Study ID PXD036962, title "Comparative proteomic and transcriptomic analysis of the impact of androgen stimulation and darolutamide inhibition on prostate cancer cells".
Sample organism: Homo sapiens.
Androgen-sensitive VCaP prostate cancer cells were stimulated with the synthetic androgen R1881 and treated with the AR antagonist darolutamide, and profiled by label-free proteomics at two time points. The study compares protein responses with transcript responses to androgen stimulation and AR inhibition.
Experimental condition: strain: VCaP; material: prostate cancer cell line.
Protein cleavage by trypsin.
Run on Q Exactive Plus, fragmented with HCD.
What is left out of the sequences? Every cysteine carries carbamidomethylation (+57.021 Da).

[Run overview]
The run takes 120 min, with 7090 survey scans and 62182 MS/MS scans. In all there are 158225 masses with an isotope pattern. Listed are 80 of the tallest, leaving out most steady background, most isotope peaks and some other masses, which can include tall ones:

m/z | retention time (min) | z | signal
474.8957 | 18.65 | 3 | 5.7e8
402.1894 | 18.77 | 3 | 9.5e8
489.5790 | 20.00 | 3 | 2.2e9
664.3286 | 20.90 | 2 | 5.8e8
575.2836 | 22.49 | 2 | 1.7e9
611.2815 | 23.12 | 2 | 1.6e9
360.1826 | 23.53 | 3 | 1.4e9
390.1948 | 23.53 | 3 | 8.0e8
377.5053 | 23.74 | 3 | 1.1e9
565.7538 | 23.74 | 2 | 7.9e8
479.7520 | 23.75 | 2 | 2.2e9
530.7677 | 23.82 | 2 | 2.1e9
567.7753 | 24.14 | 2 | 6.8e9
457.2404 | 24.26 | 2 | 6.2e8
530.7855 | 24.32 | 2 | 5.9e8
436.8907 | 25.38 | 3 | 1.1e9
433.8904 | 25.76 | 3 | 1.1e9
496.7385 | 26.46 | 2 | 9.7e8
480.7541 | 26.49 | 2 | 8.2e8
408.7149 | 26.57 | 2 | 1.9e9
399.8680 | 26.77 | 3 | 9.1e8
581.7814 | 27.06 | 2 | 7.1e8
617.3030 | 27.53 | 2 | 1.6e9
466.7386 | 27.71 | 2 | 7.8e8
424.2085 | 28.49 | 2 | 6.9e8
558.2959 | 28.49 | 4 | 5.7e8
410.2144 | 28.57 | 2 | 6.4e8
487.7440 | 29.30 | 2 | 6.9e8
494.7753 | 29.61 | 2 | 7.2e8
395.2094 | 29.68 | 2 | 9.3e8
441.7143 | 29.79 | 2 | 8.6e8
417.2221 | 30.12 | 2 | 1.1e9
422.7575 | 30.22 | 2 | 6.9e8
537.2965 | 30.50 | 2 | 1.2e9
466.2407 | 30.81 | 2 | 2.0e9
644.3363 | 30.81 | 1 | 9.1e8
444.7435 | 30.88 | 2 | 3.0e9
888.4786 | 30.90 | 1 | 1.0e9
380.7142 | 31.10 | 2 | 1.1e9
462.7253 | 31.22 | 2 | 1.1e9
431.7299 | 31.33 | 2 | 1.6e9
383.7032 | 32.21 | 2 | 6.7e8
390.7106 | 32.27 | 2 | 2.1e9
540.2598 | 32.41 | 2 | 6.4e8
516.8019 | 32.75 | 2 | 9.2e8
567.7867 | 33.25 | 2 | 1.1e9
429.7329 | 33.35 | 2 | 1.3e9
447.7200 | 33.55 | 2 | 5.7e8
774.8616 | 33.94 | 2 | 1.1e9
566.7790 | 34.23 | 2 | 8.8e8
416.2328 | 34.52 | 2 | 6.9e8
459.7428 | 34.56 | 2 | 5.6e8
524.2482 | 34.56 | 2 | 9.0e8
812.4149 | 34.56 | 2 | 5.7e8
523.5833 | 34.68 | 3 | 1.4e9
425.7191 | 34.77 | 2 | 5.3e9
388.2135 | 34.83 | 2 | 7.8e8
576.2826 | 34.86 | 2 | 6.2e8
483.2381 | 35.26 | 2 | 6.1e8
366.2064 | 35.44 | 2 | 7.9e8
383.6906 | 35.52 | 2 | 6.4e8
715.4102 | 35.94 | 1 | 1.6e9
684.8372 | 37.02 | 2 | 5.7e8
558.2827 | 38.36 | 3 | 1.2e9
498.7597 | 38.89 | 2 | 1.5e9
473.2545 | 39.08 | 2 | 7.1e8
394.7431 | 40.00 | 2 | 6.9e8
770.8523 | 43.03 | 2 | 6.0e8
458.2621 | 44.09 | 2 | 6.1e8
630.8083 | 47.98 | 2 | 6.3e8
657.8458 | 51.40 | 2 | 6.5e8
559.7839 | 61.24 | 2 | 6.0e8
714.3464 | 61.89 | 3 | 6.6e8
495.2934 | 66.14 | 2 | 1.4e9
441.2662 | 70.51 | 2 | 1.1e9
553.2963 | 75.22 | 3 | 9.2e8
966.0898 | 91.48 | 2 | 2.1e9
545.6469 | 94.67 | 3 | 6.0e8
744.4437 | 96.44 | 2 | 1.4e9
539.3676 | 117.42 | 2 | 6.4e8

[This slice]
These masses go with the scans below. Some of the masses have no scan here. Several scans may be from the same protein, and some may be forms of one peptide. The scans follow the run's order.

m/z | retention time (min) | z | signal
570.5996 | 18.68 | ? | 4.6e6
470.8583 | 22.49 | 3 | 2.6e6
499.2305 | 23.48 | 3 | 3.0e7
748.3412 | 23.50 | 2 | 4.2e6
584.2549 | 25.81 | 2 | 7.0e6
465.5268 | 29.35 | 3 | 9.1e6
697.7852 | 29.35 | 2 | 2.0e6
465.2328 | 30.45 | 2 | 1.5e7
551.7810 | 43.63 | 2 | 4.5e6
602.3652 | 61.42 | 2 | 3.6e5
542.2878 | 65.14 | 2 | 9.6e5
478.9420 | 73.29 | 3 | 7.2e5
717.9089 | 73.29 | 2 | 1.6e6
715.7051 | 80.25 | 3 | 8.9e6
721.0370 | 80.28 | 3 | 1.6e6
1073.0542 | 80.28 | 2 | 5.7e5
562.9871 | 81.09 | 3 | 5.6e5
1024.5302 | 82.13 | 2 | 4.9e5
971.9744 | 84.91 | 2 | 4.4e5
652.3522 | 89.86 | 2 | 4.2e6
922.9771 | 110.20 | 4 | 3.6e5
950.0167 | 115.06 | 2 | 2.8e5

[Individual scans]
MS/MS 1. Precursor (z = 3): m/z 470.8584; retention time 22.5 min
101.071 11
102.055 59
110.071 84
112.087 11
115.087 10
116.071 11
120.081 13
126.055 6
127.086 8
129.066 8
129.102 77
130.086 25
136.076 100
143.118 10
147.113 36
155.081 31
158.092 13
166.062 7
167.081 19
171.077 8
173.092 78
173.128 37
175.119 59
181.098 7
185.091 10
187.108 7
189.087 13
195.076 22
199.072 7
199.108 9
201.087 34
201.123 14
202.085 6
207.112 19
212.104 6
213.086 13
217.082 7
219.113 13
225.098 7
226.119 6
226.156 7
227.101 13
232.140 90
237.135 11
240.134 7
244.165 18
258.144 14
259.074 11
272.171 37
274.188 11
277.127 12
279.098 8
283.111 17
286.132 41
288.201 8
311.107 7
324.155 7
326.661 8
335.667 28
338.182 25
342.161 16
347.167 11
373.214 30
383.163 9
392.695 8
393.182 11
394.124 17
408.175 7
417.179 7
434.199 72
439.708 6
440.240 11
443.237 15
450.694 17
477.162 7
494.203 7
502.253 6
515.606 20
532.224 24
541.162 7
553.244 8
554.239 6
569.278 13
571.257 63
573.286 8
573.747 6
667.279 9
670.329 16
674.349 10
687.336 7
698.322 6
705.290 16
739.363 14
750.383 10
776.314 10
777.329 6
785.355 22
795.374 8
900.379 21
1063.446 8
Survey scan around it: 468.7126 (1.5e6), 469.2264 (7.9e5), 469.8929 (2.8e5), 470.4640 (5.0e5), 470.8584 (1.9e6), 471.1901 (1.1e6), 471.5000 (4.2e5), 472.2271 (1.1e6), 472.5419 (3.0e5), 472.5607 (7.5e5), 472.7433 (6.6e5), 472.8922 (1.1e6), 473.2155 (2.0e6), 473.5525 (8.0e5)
Fragment annotation: 102.06 imm E, 110.07 imm H, 112.09 imm R-NH3, 136.08 imm Y, 158.09 y1-NH3, 173.09 a2, 175.12 y1, 201.09 b2, 225.10 int. HS, 232.14 y2, 237.14 int. VH, 277.13 y5-H2O^2, 279.10 int. YD, 283.11 int. M(ox)Y-CO, 286.13 y5^2, 311.11 int. M(ox)Y, 326.66 y6-H2O^2, 335.67 y6^2, 347.17 y3, 393.18 y7^2, 394.12 int. YDD, 434.20 y4, 450.69 y8^2, 532.22 y9^2, 541.16 int. M(ox)YDD, 553.24 y5-H2O, 571.26 y5, 670.33 y6, 776.31 b7-CH4SO, 785.36 y7, 900.38 y8, 1063.45 y9
Candidate: AEM(ox)YDDVHSDGR
Estimated confidence: 0.99
Could also be: none
Protein: SURP and G-patch domain-containing protein 2 (SUGP2, Q8IX01)

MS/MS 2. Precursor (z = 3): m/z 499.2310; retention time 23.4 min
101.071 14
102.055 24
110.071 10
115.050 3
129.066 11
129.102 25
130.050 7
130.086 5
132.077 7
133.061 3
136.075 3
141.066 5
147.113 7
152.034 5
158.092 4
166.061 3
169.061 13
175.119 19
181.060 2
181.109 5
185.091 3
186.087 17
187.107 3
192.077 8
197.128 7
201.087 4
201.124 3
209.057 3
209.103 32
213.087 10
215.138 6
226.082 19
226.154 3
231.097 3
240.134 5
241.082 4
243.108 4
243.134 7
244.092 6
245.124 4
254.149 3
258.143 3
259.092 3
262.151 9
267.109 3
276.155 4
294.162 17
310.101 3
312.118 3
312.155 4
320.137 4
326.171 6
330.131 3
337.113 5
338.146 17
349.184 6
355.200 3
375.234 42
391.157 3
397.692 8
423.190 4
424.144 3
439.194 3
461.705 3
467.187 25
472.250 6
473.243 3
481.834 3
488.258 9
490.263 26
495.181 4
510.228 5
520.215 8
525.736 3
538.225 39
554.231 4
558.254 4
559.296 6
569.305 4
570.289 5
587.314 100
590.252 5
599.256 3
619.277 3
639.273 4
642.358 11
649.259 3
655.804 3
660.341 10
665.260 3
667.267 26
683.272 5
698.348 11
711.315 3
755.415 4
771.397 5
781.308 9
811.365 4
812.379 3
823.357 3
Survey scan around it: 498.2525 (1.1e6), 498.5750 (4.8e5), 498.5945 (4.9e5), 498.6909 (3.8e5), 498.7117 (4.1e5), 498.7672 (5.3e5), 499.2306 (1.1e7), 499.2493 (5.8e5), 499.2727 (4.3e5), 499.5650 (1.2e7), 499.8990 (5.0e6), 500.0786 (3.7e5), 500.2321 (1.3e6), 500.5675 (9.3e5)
Fragment annotation: 101.07 imm Q, 102.06 imm E, 110.07 imm H, 158.09 y1-NH3, 175.12 y1, 181.11 a2, 185.09 int. PD-CO, 201.09 int. EA, 201.12 int. LS, 209.10 b2, 213.09 int. PD, 226.08 int. EN-H2O, 231.10 int. EE-CO, 241.08 int. EE-H2O, 243.11 int. NQ, 244.09 int. EN, 245.12 y2-NH3, 259.09 int. EE, 262.15 y2, 267.11 int. HE, 294.16 y5^2, 312.12 int. EEA-H2O, 320.14 b3-H2O, 326.17 int. PDL, 330.13 int. EEA, 338.15 b3, 349.18 y6-H2O^2, 375.23 y3, 391.16 b7^2, 439.19 a4, 467.19 b4, 472.25 y4-H2O, 490.26 y4, 510.23 a5, 520.22 b5-H2O, 538.23 b5, 569.31 y5-H2O, 570.29 y5-NH3, 587.31 y5, 639.27 a6, 649.26 b6-H2O, 667.27 b6, 698.35 y6-NH3, 781.31 b7
Candidate: AHEEAENQPDLSR
Estimated confidence: 0.99
Could also be: none
Protein: Protein DOP1B (DOP1B, Q9Y3R5)

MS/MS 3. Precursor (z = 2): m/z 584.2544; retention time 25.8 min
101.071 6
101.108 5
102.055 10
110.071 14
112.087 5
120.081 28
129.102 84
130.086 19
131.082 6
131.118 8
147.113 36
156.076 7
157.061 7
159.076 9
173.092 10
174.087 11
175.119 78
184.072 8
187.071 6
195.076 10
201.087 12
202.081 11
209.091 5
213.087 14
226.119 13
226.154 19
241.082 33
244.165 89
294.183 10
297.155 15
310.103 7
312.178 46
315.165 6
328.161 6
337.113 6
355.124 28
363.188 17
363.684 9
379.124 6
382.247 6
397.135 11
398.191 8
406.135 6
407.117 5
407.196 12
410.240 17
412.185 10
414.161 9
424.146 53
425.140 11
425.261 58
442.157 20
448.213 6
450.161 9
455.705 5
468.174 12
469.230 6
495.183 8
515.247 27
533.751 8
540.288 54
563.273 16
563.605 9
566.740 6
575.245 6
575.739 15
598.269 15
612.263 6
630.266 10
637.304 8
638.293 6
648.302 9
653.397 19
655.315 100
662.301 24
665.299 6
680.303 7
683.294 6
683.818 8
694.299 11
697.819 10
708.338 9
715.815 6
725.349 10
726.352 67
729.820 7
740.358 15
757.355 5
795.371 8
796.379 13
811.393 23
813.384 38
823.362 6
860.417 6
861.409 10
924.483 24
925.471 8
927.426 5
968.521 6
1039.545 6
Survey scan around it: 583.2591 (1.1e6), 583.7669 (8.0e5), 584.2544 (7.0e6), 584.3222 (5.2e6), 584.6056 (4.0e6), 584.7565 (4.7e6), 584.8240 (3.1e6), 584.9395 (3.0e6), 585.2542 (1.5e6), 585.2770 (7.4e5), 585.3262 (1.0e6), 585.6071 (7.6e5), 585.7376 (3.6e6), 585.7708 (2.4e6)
Fragment annotation: 101.07 imm Q, 102.06 imm E, 110.07 imm H, 112.09 imm R-NH3, 131.08 int. SA-CO, 159.08 int. SA, 174.09 int. NS-CO, 175.12 y1, 184.07 int. NS-H2O, 187.07 int. AD, 202.08 int. NS, 213.09 a2, 241.08 b2, 312.18 y2, 328.16 y5^2, 337.11 b3-H2O, 355.12 b3, 398.19 y7-H2O^2, 407.20 y7^2, 414.16 a4, 424.15 b4-H2O, 425.26 y3, 442.16 b4, 455.71 y8-NH3^2, 495.18 b5-H2O, 540.29 y4, 575.25 p-H2O^2, 575.74 p-NH3^2, 637.30 y5-H2O, 638.29 y5-NH3, 655.32 y5, 708.34 y6-H2O, 726.35 y6, 795.37 y7-H2O, 813.38 y7, 927.43 y8
Candidate: (pyro)-QENSADDLHR
Estimated confidence: 0.99
Could also be: none
Protein: Protein DOP1B (DOP1B, Q9Y3R5)
Likely co-fragmented peptide: KAEADPQAIPK/2 at m/z 584.32, with 147.11 y1, 244.17 y2, 515.25 b5, 653.40 y6, 740.36 b7, 811.39 b8, 924.48 b9, 1039.55 y10

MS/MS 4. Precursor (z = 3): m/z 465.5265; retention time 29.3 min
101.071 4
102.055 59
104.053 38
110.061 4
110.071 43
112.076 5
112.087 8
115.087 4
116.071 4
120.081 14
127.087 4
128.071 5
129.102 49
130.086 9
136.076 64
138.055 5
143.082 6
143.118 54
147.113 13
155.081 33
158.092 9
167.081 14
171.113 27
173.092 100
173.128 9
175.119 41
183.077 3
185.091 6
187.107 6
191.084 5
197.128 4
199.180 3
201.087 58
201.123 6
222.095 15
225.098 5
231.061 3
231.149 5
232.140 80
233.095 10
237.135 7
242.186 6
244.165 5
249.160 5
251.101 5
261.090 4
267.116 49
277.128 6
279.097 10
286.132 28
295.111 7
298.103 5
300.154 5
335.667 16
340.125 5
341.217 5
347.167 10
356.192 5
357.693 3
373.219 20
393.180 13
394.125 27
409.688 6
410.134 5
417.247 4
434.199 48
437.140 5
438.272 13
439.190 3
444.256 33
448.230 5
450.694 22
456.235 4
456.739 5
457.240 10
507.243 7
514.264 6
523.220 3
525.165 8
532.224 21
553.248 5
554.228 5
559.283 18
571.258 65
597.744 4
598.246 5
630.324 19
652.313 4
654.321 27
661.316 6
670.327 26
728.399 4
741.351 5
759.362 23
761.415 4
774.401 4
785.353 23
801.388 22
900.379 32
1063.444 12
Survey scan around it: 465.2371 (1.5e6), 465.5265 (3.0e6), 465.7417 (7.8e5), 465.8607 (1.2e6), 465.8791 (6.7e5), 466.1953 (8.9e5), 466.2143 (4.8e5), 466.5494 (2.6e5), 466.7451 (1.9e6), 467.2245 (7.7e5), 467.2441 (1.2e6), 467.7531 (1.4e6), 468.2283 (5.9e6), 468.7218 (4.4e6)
Relative to scan 1, this peptide measures about 16.00 Da lighter. Recurring here: scan 1's y6, y6^2, y7, y7^2, y8, y8^2, y9 and y9^2.
Fragment annotation: 102.06 imm E, 104.05 imm M, 110.07 imm H, 112.09 imm R-NH3, 136.08 imm Y, 158.09 y1-NH3, 173.09 a2, 175.12 y1, 183.08 b2-H2O, 201.09 b2, 225.10 int. HS, 231.06 int. DD, 232.14 y2, 233.10 int. EM-CO, 237.14 int. VH, 251.10 int. YD-CO, 261.09 int. EM, 267.12 int. MY-CO, 277.13 y5-H2O^2, 279.10 int. YD, 286.13 y5^2, 295.11 int. MY, 335.67 y6^2, 340.13 int. HSD, 347.17 y3, 393.18 y7^2, 394.13 int. YDD, 434.20 y4, 439.19 int. DVHS, 450.69 y8^2, 523.22 y9-H2O^2, 525.17 int. MYDD, 532.22 y9^2, 553.25 y5-H2O, 554.23 y5-NH3, 571.26 y5, 597.74 y10^2, 598.25 y10^2 13C, 652.31 y6-H2O, 670.33 y6, 785.35 y7, 900.38 y8, 1063.44 y9
Candidate: AEMYDDVHSDGR
Estimated confidence: 0.99
Could also be: none
Protein: SURP and G-patch domain-containing protein 2 (SUGP2, Q8IX01)

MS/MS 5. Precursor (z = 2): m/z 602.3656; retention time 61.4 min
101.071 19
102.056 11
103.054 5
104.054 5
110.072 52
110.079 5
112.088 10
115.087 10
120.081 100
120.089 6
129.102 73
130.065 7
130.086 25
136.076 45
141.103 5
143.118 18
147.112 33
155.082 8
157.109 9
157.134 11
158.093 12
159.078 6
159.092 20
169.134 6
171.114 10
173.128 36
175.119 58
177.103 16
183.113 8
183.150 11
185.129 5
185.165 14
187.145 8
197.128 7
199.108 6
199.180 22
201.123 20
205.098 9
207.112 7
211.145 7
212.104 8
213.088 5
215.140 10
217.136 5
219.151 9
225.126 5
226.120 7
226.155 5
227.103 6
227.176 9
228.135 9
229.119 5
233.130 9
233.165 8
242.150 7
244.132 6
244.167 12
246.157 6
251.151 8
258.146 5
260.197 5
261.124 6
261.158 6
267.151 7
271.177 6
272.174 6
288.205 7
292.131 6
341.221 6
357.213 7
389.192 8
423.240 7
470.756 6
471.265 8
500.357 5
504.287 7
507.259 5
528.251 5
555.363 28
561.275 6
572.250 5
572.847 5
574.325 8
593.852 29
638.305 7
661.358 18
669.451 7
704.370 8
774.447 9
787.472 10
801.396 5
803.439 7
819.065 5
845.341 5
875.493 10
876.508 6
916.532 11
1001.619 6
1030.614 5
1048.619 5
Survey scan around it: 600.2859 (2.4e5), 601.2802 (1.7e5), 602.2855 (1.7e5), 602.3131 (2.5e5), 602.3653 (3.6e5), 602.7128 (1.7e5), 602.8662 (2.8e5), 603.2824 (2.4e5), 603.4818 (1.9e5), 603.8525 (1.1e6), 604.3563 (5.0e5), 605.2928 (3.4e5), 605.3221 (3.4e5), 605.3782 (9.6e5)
Fragment annotation: 102.06 imm E, 112.09 imm R-NH3, 120.08 imm F, 157.11 y1-H2O, 158.09 y1-NH3, 175.12 y1, 271.18 y2-NH3, 288.21 y2, 357.21 y6-NH3^2, 500.36 y4, 593.85 p-NH3^2, 704.37 b6, 787.47 y7, 803.44 b7, 916.53 b8, 1030.61 y9-NH3
Candidate: RFLGTEVLLR
Estimated confidence: 0.95
Could also be: none
Protein: RNA-binding protein 12B (RBM12B, Q8IXT5)

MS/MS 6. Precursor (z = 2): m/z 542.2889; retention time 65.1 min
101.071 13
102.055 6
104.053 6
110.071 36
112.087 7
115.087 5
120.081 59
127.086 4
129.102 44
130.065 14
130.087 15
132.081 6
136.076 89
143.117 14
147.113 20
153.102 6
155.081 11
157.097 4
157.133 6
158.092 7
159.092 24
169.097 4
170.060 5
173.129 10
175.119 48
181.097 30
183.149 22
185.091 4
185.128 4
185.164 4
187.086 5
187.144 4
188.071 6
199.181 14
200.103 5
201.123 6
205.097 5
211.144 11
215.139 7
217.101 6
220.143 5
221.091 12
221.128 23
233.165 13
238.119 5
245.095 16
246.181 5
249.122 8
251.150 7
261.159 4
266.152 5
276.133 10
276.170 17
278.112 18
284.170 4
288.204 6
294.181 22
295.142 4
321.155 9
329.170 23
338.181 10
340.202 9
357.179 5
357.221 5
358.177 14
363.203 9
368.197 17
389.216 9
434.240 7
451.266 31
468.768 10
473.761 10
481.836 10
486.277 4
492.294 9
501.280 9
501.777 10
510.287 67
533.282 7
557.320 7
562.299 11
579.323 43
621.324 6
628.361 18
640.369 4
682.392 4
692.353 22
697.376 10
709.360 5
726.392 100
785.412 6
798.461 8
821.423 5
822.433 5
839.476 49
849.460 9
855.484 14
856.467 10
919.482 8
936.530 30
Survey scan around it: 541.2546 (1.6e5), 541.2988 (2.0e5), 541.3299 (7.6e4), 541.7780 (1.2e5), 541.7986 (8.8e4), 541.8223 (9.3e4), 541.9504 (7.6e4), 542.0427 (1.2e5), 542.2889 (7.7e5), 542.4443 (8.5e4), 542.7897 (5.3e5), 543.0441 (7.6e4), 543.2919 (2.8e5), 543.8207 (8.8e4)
Fragment annotation: 101.07 imm Q, 104.05 imm M, 112.09 imm R-NH3, 120.08 imm F, 136.08 imm Y, 158.09 y1-NH3, 175.12 y1, 181.10 b2-CH4SO, 217.10 a2, 245.10 b2, 294.18 b3-CH4SO, 321.16 y2-NH3, 338.18 y2, 358.18 b3, 389.22 int. LFQ, 434.24 y3-NH3, 451.27 y3, 468.77 y7^2, 510.29 p-CH4SO^2, 533.28 p-H2O^2, 562.30 y4-NH3, 579.32 y4, 682.39 b6-CH4SO, 709.36 y5-NH3, 726.39 y5, 839.48 y6, 936.53 y7
Candidate: M(ox)PLFQIYR
Estimated confidence: 0.99
Could also be: none
Protein: Protein DOP1B (DOP1B, Q9Y3R5)

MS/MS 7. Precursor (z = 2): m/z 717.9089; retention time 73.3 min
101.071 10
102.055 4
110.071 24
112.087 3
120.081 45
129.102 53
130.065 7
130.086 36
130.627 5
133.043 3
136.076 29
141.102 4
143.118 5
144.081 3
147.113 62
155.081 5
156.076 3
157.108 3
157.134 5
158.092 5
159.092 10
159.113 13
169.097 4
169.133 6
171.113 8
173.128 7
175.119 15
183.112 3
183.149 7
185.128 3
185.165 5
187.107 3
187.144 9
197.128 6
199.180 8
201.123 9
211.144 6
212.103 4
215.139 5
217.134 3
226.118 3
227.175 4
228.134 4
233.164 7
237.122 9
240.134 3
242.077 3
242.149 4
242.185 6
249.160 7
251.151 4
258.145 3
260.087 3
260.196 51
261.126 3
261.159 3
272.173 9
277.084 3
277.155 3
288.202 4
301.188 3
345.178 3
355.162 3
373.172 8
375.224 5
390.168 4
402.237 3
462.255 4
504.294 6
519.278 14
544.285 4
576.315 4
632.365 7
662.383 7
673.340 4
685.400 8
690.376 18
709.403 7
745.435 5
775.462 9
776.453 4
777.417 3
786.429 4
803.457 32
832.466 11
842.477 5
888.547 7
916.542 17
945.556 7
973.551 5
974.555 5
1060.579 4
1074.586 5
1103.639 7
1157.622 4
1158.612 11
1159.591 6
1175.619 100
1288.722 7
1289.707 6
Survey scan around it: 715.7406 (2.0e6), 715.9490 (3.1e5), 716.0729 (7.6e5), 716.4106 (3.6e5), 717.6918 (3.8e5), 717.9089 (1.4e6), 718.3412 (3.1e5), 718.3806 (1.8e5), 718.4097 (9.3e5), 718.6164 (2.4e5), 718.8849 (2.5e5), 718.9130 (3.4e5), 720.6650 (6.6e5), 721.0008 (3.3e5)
Fragment annotation: 112.09 imm R-NH3, 129.10 y1-H2O, 130.09 y1-NH3, 136.08 imm Y, 143.12 int. LG-CO, 147.11 y1, 159.09 imm W, 171.11 int. LG, 199.18 int. LL-CO, 227.18 int. LL, 240.13 int. LGS-H2O, 242.08 int. GSD-H2O, 242.19 y2-H2O, 249.16 int. LY-CO, 258.15 int. LGS, 260.09 int. GSD, 260.20 y2, 277.16 int. LY, 373.17 int. LGSD, 375.22 y3, 402.24 b6^2, 462.26 y4, 504.29 b4, 519.28 y5, 632.37 y6, 673.34 b5-NH3, 690.38 b5, 709.40 p-NH3^2, 745.44 y7, 775.46 a6, 786.43 b6-NH3, 803.46 b6, 888.55 a7, 916.54 b7, 973.55 b8, 974.56 b8 13C, 1060.58 b9, 1157.62 b10-H2O, 1158.61 b10-NH3, 1175.62 b10, 1288.72 b11
Candidate: RLYAWLLGSDIK
Estimated confidence: 0.99
Could also be: none
Protein: Protein DOP1B (DOP1B, Q9Y3R5)

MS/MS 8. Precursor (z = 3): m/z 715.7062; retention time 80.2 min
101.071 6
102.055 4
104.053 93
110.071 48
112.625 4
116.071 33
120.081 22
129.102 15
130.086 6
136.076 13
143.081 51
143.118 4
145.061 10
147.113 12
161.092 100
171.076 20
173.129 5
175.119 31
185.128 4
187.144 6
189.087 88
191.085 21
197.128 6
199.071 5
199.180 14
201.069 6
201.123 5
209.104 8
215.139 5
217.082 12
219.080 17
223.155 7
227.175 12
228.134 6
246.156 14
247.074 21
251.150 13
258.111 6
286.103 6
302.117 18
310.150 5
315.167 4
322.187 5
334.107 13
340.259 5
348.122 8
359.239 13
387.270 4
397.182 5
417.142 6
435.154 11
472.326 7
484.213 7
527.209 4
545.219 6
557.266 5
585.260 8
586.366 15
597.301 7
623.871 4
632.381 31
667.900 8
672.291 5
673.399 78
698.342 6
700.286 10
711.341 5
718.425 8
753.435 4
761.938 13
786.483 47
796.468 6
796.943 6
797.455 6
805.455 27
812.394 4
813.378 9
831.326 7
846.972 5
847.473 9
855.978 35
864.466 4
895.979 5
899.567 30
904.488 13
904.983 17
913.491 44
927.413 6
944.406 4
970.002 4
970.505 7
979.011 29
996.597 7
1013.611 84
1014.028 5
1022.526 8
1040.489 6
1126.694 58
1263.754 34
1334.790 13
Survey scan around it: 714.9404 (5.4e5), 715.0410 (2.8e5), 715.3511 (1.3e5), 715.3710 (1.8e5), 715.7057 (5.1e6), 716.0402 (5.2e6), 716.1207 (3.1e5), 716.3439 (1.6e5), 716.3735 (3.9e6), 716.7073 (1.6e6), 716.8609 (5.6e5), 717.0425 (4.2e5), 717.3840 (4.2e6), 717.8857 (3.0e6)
Fragment annotation: 104.05 imm M, 110.07 imm H, 161.09 a2, 171.08 b2-H2O, 173.13 int. IS-CO, 175.12 y1, 185.13 int. LA, 189.09 b2, 191.09 int. SM-CO, 199.07 int. DT-H2O, 199.18 int. LI-CO, 201.07 int. SM-H2O, 201.12 int. IS, 209.10 int. AH, 217.08 int. DT, 219.08 int. SM, 223.16 int. HL-CO, 227.18 int. LI, 228.13 int. LN, 246.16 y2, 247.07 int. MD, 251.15 int. HL, 302.12 b3-H2O, 310.15 int. TAH, 315.17 int. ISN, 322.19 int. AHL, 334.11 int. SMD, 348.12 int. MDT, 359.24 y3, 397.18 int. STAH, 417.14 b4-H2O, 435.15 b4, 472.33 y4, 586.37 y5, 623.87 y11-NH3^2, 632.38 y11^2, 667.90 y12^2, 673.40 y6, 718.43 y13^2, 761.94 y14^2, 786.48 y7, 796.94 y15-NH3^2, 805.46 y15^2, 846.97 y16-H2O^2, 847.47 y16-NH3^2, 855.98 y16^2, 899.57 y8, 904.49 y17-H2O^2, 904.98 y17-NH3^2, 913.49 y17^2, 970.00 y18-H2O^2, 970.51 y18-NH3^2, 979.01 y18^2, 1013.61 y9, 1022.53 y19^2, 1126.69 y10, 1263.75 y11, 1334.79 y12
Candidate: TSMDTSSTAHLNLISNLLAR
Estimated confidence: 0.99
Could also be: none
Protein: Protein DOP1B (DOP1B, Q9Y3R5)

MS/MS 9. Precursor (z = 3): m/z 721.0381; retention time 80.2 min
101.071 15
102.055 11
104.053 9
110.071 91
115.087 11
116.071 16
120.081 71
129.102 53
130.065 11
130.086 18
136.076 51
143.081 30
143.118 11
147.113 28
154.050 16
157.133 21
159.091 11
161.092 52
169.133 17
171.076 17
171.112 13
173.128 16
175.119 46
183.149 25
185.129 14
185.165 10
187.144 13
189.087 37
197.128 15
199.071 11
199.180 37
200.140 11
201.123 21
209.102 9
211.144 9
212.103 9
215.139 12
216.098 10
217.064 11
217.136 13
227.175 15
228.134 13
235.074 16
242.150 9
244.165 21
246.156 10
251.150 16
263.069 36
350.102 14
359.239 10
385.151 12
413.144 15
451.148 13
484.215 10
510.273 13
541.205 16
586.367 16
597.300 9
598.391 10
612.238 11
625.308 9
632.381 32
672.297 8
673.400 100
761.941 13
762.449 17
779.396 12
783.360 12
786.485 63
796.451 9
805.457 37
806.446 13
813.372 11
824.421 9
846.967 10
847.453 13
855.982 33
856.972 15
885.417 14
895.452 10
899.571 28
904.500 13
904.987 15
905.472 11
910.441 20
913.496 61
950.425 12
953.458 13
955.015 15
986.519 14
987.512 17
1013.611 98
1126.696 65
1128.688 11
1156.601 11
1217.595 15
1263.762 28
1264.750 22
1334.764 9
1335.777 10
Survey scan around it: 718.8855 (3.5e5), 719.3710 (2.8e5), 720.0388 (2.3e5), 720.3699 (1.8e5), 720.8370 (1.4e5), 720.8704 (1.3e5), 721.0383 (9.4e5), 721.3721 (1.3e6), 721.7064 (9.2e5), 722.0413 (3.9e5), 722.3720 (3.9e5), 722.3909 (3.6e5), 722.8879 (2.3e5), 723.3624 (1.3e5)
Compared with scan 8, this peptide measures about 16.00 Da heavier. The peaks in common include that scan's y9, y10, y11, y11^2, y14^2, y15^2, y16^2 and y17^2. Shifted by that mass: scan 8's b4 to 451.15.
Fragment annotation: 104.05 imm M, 110.07 imm H, 157.13 int. LA-CO, 161.09 a2, 171.08 b2-H2O, 173.13 int. IS-CO, 175.12 y1, 185.13 int. LA, 189.09 b2, 199.18 int. LI-CO, 200.14 int. LN-CO, 201.12 int. IS, 209.10 int. AH, 217.06 int. SM(ox)-H2O, 227.18 int. LI, 228.13 int. LN, 235.07 int. SM(ox), 246.16 y2, 251.15 int. HL, 263.07 int. M(ox)D, 350.10 int. SM(ox)D, 359.24 y3, 451.15 b4, 586.37 y5, 632.38 y11^2, 673.40 y6, 761.94 y14^2, 762.45 y14^2 13C, 786.49 y7, 796.45 y15-H2O^2, 805.46 y15^2, 846.97 y16-H2O^2, 855.98 y16^2, 899.57 y8, 904.50 y17-H2O^2, 904.99 y17-NH3^2, 913.50 y17^2, 1013.61 y9, 1126.70 y10, 1263.76 y11
Candidate: TSM(ox)DTSSTAHLNLISNLLAR
Estimated confidence: 0.99
Could also be: none
Protein: Protein DOP1B (DOP1B, Q9Y3R5)

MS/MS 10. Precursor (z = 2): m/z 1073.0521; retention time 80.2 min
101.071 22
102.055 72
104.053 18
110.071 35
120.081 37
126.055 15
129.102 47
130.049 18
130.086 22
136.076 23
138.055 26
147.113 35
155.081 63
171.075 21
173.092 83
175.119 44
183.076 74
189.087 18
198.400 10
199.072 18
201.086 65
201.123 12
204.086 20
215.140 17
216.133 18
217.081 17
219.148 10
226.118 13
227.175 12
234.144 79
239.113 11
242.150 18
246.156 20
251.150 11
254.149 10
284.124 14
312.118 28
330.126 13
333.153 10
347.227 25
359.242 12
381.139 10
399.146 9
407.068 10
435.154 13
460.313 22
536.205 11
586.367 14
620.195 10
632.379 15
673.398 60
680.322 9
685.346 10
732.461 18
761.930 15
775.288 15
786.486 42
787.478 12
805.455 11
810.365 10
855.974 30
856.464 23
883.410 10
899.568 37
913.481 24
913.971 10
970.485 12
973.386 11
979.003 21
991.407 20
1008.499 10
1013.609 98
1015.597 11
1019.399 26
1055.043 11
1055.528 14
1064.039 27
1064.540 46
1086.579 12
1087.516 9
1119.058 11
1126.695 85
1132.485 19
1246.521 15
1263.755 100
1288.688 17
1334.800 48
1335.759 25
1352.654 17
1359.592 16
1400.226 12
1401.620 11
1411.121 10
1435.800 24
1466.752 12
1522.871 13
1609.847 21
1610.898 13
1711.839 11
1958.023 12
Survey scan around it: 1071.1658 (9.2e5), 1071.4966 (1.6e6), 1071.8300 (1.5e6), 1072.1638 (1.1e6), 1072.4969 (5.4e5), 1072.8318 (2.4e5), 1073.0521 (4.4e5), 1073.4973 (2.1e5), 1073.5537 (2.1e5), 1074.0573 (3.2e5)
The same neutral mass as scan 8, in a different charge state and at about the same time. Shared peaks include that scan's y11, y11^2, y12, y14^2, y15^2, y16^2, y17^2 and y18^2.
Fragment annotation: 104.05 imm M, 110.07 imm H, 171.08 b2-H2O, 175.12 y1, 189.09 b2, 246.16 y2, 359.24 y3, 435.15 b4, 536.21 b5, 586.37 y5, 632.38 y11^2, 673.40 y6, 680.32 b13^2, 761.93 y14^2, 786.49 y7, 805.46 y15^2, 855.97 y16^2, 899.57 y8, 913.48 y17^2, 970.49 y18-NH3^2, 979.00 y18^2, 1013.61 y9, 1019.40 b10, 1064.04 p-H2O^2, 1064.54 p-NH3^2, 1126.70 y10, 1132.49 b11, 1246.52 b12, 1263.76 y11, 1334.80 y12, 1522.87 y14
Candidate: TSMDTSSTAHLNLISNLLAR
Estimated confidence: 0.99
Could also be: none
Protein: Protein DOP1B (DOP1B, Q9Y3R5)

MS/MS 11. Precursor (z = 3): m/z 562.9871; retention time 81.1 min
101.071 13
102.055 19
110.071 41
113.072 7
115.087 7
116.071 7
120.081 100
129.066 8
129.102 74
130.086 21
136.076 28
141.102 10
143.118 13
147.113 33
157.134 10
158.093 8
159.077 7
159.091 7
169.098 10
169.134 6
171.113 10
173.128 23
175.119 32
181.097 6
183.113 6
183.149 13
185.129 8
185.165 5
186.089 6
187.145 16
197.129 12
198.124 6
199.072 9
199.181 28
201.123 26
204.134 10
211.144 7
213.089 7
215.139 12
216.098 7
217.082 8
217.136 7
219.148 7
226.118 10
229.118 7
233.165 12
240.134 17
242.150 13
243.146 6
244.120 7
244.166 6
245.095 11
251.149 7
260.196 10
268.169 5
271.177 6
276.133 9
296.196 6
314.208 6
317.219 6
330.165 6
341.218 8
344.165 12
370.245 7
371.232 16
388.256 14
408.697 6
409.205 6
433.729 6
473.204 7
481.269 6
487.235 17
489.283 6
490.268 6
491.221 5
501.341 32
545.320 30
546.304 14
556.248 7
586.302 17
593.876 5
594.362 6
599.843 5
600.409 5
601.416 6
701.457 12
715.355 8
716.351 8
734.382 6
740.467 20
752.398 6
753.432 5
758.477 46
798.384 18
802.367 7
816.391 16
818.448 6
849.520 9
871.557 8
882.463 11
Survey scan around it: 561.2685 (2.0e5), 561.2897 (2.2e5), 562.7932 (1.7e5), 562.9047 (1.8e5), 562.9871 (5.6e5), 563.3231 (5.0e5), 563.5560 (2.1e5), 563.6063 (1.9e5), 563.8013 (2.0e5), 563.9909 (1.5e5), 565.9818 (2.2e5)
Fragment annotation: 101.07 imm Q, 102.06 imm E, 113.07 b2-H2O^2, 129.10 y1-H2O, 130.09 y1-NH3, 147.11 y1, 226.12 b2-NH3, 243.15 b2, 244.12 b4^2, 260.20 y2, 296.20 int. TVL-H2O, 314.21 int. TVL, 330.17 int. VET, 341.22 int. VLQ, 344.17 int. PM(ox)V, 370.25 y3-H2O, 371.23 y3-NH3, 388.26 y3, 408.70 b7^2, 473.20 int. PM(ox)VE, 487.24 b4, 501.34 y4, 586.30 b5, 600.41 y5, 701.46 y6, 740.47 y7-H2O, 752.40 b7-CH4SO, 758.48 y7, 798.38 b7-H2O, 816.39 b7, 871.56 y8
Candidate: KNPM(ox)VETLGTVLQLK
Estimated confidence: 0.99
Could also be: none
Protein: Tyrosine-protein phosphatase non-receptor type 11 (PTPN11, Q06124)

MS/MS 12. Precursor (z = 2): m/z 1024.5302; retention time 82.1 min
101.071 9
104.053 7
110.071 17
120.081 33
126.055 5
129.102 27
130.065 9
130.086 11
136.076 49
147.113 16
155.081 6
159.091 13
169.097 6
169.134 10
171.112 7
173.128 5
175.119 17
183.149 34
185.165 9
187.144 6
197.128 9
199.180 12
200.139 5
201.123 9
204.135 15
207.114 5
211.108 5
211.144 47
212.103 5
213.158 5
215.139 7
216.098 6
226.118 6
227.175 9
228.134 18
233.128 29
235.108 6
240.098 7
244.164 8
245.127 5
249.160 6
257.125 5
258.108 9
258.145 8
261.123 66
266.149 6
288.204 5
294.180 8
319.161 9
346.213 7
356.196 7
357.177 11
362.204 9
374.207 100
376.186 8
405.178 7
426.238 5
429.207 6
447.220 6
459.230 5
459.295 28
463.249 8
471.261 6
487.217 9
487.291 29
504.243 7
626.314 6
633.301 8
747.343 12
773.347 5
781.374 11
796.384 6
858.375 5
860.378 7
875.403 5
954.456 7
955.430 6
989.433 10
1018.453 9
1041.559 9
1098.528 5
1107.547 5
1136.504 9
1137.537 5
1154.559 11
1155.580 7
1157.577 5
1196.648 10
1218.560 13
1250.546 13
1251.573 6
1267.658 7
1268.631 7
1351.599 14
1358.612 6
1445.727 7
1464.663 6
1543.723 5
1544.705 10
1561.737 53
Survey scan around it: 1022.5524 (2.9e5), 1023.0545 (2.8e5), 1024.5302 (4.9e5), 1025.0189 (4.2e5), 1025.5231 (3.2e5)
Fragment annotation: 101.07 imm Q, 104.05 imm M, 120.08 imm F, 129.10 y1-H2O, 130.09 y1-NH3, 136.08 imm Y, 147.11 y1, 200.14 a2, 211.11 b2-NH3, 228.13 b2, 258.15 y2-NH3, 357.18 b3, 362.20 y3, 463.25 y4, 487.22 b4-NH3, 504.24 b4, 626.31 y5, 773.35 y6, 796.38 y7-CH4SO, 860.38 y7, 954.46 y9-CH4SO, 1018.45 y9, 1218.56 y11, 1267.66 y12-CH4SO
Candidate: VQEFVLLSLSASM(ox)YTSQK with an M+1 precursor
Estimated confidence: 0.99
Could also be: none
Protein: Protein DOP1B (DOP1B, Q9Y3R5)

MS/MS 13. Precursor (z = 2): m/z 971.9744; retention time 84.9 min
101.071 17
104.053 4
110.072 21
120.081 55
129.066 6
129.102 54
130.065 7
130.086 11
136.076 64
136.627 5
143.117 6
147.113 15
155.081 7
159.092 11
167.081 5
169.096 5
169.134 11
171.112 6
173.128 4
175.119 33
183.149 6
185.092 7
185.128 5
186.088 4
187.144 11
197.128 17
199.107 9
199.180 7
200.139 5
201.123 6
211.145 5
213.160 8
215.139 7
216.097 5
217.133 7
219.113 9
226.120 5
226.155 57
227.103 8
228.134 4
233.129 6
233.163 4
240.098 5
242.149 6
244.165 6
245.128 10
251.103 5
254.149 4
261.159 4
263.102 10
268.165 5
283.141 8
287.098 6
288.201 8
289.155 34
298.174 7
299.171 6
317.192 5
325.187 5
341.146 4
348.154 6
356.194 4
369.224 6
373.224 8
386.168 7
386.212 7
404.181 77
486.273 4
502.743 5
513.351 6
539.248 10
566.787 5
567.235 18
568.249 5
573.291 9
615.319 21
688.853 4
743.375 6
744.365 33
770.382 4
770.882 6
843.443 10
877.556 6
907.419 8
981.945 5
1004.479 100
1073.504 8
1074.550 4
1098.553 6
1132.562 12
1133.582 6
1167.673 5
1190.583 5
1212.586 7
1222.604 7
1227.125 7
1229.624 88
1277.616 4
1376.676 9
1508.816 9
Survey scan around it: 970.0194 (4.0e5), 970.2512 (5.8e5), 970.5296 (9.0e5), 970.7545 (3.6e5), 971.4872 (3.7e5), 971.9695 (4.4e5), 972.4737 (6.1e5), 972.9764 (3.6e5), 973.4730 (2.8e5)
Fragment annotation: 120.08 imm F, 136.08 imm Y, 175.12 y1, 217.13 int. FP-CO, 226.16 int. PK, 245.13 int. FP, 261.16 a2, 263.10 int. FD, 289.16 b2, 317.19 y3, 373.22 int. FPK, 386.17 b3-H2O, 404.18 b3, 486.27 int. PKPY, 502.74 y9^2, 539.25 a4, 566.79 y10^2, 567.24 b4, 615.32 y11^2, 688.85 y12^2, 744.37 y7, 770.38 y13^2, 770.88 y13^2 13C, 907.42 y8, 1004.48 y9, 1132.56 y10, 1212.59 y11-NH3, 1229.62 y11, 1376.68 y12
Candidate: (fo)-LFDYFPKPYPNSEAAR
Estimated confidence: 0.80
Could also be: none
Protein: Cytochrome c1, heme protein, mitochondrial (CYC1, P08574), if the peptide is right

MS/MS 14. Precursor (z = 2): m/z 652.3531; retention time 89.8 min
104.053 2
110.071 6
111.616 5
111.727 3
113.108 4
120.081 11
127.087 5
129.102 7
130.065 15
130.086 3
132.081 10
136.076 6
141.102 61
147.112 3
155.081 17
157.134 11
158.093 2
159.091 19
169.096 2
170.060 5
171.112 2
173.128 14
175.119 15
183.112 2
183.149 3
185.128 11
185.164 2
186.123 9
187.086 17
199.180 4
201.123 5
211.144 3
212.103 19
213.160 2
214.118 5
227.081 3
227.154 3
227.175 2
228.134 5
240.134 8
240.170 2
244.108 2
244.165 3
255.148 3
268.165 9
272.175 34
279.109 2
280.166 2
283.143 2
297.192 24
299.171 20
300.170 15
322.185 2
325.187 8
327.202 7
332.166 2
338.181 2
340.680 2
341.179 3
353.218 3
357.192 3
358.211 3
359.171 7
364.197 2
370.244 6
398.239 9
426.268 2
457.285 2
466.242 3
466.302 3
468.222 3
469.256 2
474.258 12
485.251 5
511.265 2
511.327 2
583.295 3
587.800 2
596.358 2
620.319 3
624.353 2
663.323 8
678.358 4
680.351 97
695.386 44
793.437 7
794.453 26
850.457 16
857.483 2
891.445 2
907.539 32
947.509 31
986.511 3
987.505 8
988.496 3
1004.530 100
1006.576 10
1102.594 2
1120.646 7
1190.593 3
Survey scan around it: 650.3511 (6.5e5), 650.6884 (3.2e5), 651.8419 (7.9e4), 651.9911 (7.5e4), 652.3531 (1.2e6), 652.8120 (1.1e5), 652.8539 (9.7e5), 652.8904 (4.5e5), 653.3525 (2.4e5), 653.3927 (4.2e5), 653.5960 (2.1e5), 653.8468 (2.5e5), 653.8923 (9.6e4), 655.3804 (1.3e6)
Fragment annotation: 120.08 imm F, 127.09 int. GP-CO, 155.08 int. GP, 158.09 y1-NH3, 159.09 imm W, 171.11 int. GL, 175.12 y1, 183.15 int. LP-CO, 211.14 int. LP, 212.10 int. PN, 244.11 int. WG, 268.17 int. PGL, 272.18 a2, 300.17 b2, 322.19 y2, 325.19 int. LPN, 332.17 y5-NH3^2, 340.68 y5^2, 357.19 b3, 359.17 int. PNF, 469.26 y3, 474.26 y8^2, 511.27 b5, 583.30 y4, 596.36 a6, 624.35 b6, 663.32 y5-NH3, 680.35 y5, 793.44 y6, 850.46 y7, 947.51 y8, 987.51 y9-NH3, 1004.53 y9
Candidate: LWGPGLPNFFR
Estimated confidence: 0.99
Could also be: none
Protein: Protein PML (PML, P29590)
Likely co-fragmented peptide: ALNVLVPIFYR/2 at m/z 652.89, with 185.13 b2, 299.17 b3, 338.18 y2, 398.24 b4, 485.25 y3, 511.33 b5, 695.39 y5, 794.45 y6, 907.54 y7, 1120.65 y9

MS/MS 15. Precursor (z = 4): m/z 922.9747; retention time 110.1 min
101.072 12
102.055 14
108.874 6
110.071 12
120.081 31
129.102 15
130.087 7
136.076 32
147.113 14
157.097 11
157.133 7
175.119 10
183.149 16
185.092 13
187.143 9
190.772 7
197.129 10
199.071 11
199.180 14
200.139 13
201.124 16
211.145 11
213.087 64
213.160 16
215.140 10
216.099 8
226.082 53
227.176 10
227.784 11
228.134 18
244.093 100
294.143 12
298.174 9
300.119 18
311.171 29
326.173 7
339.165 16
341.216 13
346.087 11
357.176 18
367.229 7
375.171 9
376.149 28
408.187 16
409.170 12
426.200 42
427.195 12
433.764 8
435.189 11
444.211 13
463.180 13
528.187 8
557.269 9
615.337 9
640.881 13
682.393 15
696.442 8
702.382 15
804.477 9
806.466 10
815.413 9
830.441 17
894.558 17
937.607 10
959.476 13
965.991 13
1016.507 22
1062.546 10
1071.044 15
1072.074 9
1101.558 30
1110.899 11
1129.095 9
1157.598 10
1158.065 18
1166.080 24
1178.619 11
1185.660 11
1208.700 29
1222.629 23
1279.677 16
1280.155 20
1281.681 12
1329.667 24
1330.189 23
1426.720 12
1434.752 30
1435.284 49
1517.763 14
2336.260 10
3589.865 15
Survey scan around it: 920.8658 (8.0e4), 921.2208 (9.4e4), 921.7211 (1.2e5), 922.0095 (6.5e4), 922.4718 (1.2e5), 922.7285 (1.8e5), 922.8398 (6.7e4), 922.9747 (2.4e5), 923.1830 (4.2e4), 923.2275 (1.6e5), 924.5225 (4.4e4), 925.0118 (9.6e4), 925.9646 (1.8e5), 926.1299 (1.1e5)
Fragment annotation: 101.07 imm Q, 102.06 a1, 110.07 imm H, 120.08 imm F, 129.10 y1-H2O, 130.09 y1-NH3, 136.08 imm Y, 147.11 y1, 216.10 a2, 226.08 b2-H2O, 244.09 b2, 298.17 int. ISP, 300.12 int. SPD, 339.17 b3-H2O, 357.18 b3, 376.15 int. PDY, 426.20 b4-H2O, 444.21 b4, 463.18 int. SPDY, 702.38 y6, 815.41 y13^2, 830.44 y7, 959.48 y8, 965.99 y16^2, 1016.51 y17^2, 1101.56 y19^2, 1110.90 y29^3, 1157.60 y20-NH3^2, 1166.08 y20^2, 1185.66 y10, 1222.63 y21^2, 1434.75 y25^2
Candidate: ENISPDYPLTLLEGLTTISHFCLLEQANQNKK with an M+2 precursor
Estimated confidence: 0.90
Could also be: none
Protein: Protein DOP1B (DOP1B, Q9Y3R5)

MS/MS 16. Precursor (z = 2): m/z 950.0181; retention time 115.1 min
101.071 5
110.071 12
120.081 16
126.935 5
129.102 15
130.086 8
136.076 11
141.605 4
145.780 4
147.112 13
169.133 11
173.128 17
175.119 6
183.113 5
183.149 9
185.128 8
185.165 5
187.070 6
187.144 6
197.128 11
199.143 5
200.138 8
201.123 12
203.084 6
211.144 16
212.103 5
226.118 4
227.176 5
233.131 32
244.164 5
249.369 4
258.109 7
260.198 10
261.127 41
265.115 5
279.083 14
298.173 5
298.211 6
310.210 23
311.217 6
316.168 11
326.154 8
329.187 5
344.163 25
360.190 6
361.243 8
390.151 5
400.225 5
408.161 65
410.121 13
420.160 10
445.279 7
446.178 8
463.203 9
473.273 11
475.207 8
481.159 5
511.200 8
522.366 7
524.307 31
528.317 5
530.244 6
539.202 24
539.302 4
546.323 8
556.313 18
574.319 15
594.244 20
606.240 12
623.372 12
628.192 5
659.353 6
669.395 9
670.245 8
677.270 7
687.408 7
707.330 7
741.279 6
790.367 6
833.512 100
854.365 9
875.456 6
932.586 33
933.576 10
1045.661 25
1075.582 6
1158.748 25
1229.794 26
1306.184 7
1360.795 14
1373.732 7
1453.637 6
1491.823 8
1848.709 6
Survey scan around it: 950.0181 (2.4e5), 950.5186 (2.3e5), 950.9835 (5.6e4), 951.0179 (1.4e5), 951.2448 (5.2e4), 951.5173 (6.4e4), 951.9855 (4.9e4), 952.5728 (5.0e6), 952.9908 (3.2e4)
Fragment annotation: 129.10 y1-H2O, 130.09 y1-NH3, 136.08 imm Y, 147.11 y1, 183.15 int. PL-CO, 185.13 int. AL, 197.13 b2-CH4SO, 203.08 int. MA, 211.14 int. PL, 227.18 int. LL, 233.13 a2, 260.20 y2, 261.13 b2, 279.08 int. M(ox)M, 298.21 int. ALL, 310.21 int. LVP, 316.17 int. MAL, 344.16 b3-CH4SO, 361.24 y3, 390.15 b3-H2O, 408.16 b3, 410.12 int. M(ox)MM, 473.27 int. PLVY, 475.21 b4-CH4SO, 481.16 int. M(ox)MMA, 524.31 y4, 539.20 b4, 574.32 int. PLVYT, 606.24 b5-CH4SO, 623.37 y5, 670.25 b5, 687.41 int. PLVYTI, 741.28 b6, 790.37 b7-CH4SO, 833.51 y7, 854.37 b7, 932.59 y8, 1045.66 y9, 1158.75 y10, 1229.79 y11
Candidate: M(ox)LM(ox)MMALLVPLVYTIK
Estimated confidence: 0.99
Could also be: none
Protein: Cytochrome c1, heme protein, mitochondrial (CYC1, P08574)

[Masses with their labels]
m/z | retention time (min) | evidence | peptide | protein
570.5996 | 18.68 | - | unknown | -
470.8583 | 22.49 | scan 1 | AEM(ox)YDDVHSDGR | SUGP2
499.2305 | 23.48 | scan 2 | AHEEAENQPDLSR | DOP1B
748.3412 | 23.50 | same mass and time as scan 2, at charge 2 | AHEEAENQPDLSR | DOP1B
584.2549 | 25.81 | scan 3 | (pyro)-QENSADDLHR | DOP1B
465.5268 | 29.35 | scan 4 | AEMYDDVHSDGR | SUGP2
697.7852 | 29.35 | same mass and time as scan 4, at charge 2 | AEMYDDVHSDGR | SUGP2
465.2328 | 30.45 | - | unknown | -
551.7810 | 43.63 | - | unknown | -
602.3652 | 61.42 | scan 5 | RFLGTEVLLR | RBM12B
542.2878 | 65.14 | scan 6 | M(ox)PLFQIYR | DOP1B
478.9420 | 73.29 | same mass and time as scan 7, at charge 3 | RLYAWLLGSDIK | DOP1B
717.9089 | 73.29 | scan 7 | RLYAWLLGSDIK | DOP1B
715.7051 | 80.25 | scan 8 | TSMDTSSTAHLNLISNLLAR | DOP1B
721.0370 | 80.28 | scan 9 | TSM(ox)DTSSTAHLNLISNLLAR | DOP1B
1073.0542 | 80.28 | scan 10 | TSMDTSSTAHLNLISNLLAR | DOP1B
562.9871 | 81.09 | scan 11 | KNPM(ox)VETLGTVLQLK | PTPN11
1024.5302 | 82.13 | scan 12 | VQEFVLLSLSASM(ox)YTSQK with an M+1 precursor | DOP1B
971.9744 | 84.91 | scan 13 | (fo)-LFDYFPKPYPNSEAAR (uncertain) | CYC1, if the peptide is right
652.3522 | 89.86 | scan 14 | LWGPGLPNFFR | PML
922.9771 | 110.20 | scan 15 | ENISPDYPLTLLEGLTTISHFCLLEQANQNKK with an M+2 precursor | DOP1B
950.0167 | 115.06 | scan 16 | M(ox)LM(ox)MMALLVPLVYTIK | CYC1

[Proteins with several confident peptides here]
- Scans 2, 3, 6, 7, 8, 9, 10, 12 and 15: 7 peptides of Protein DOP1B (DOP1B, Q9Y3R5). These scans cover residues 295-306, 1018-1027, 1265-1284, 1383-1400, 1458-1470, 1572-1603 and 2167-2174 of its 2298 residues.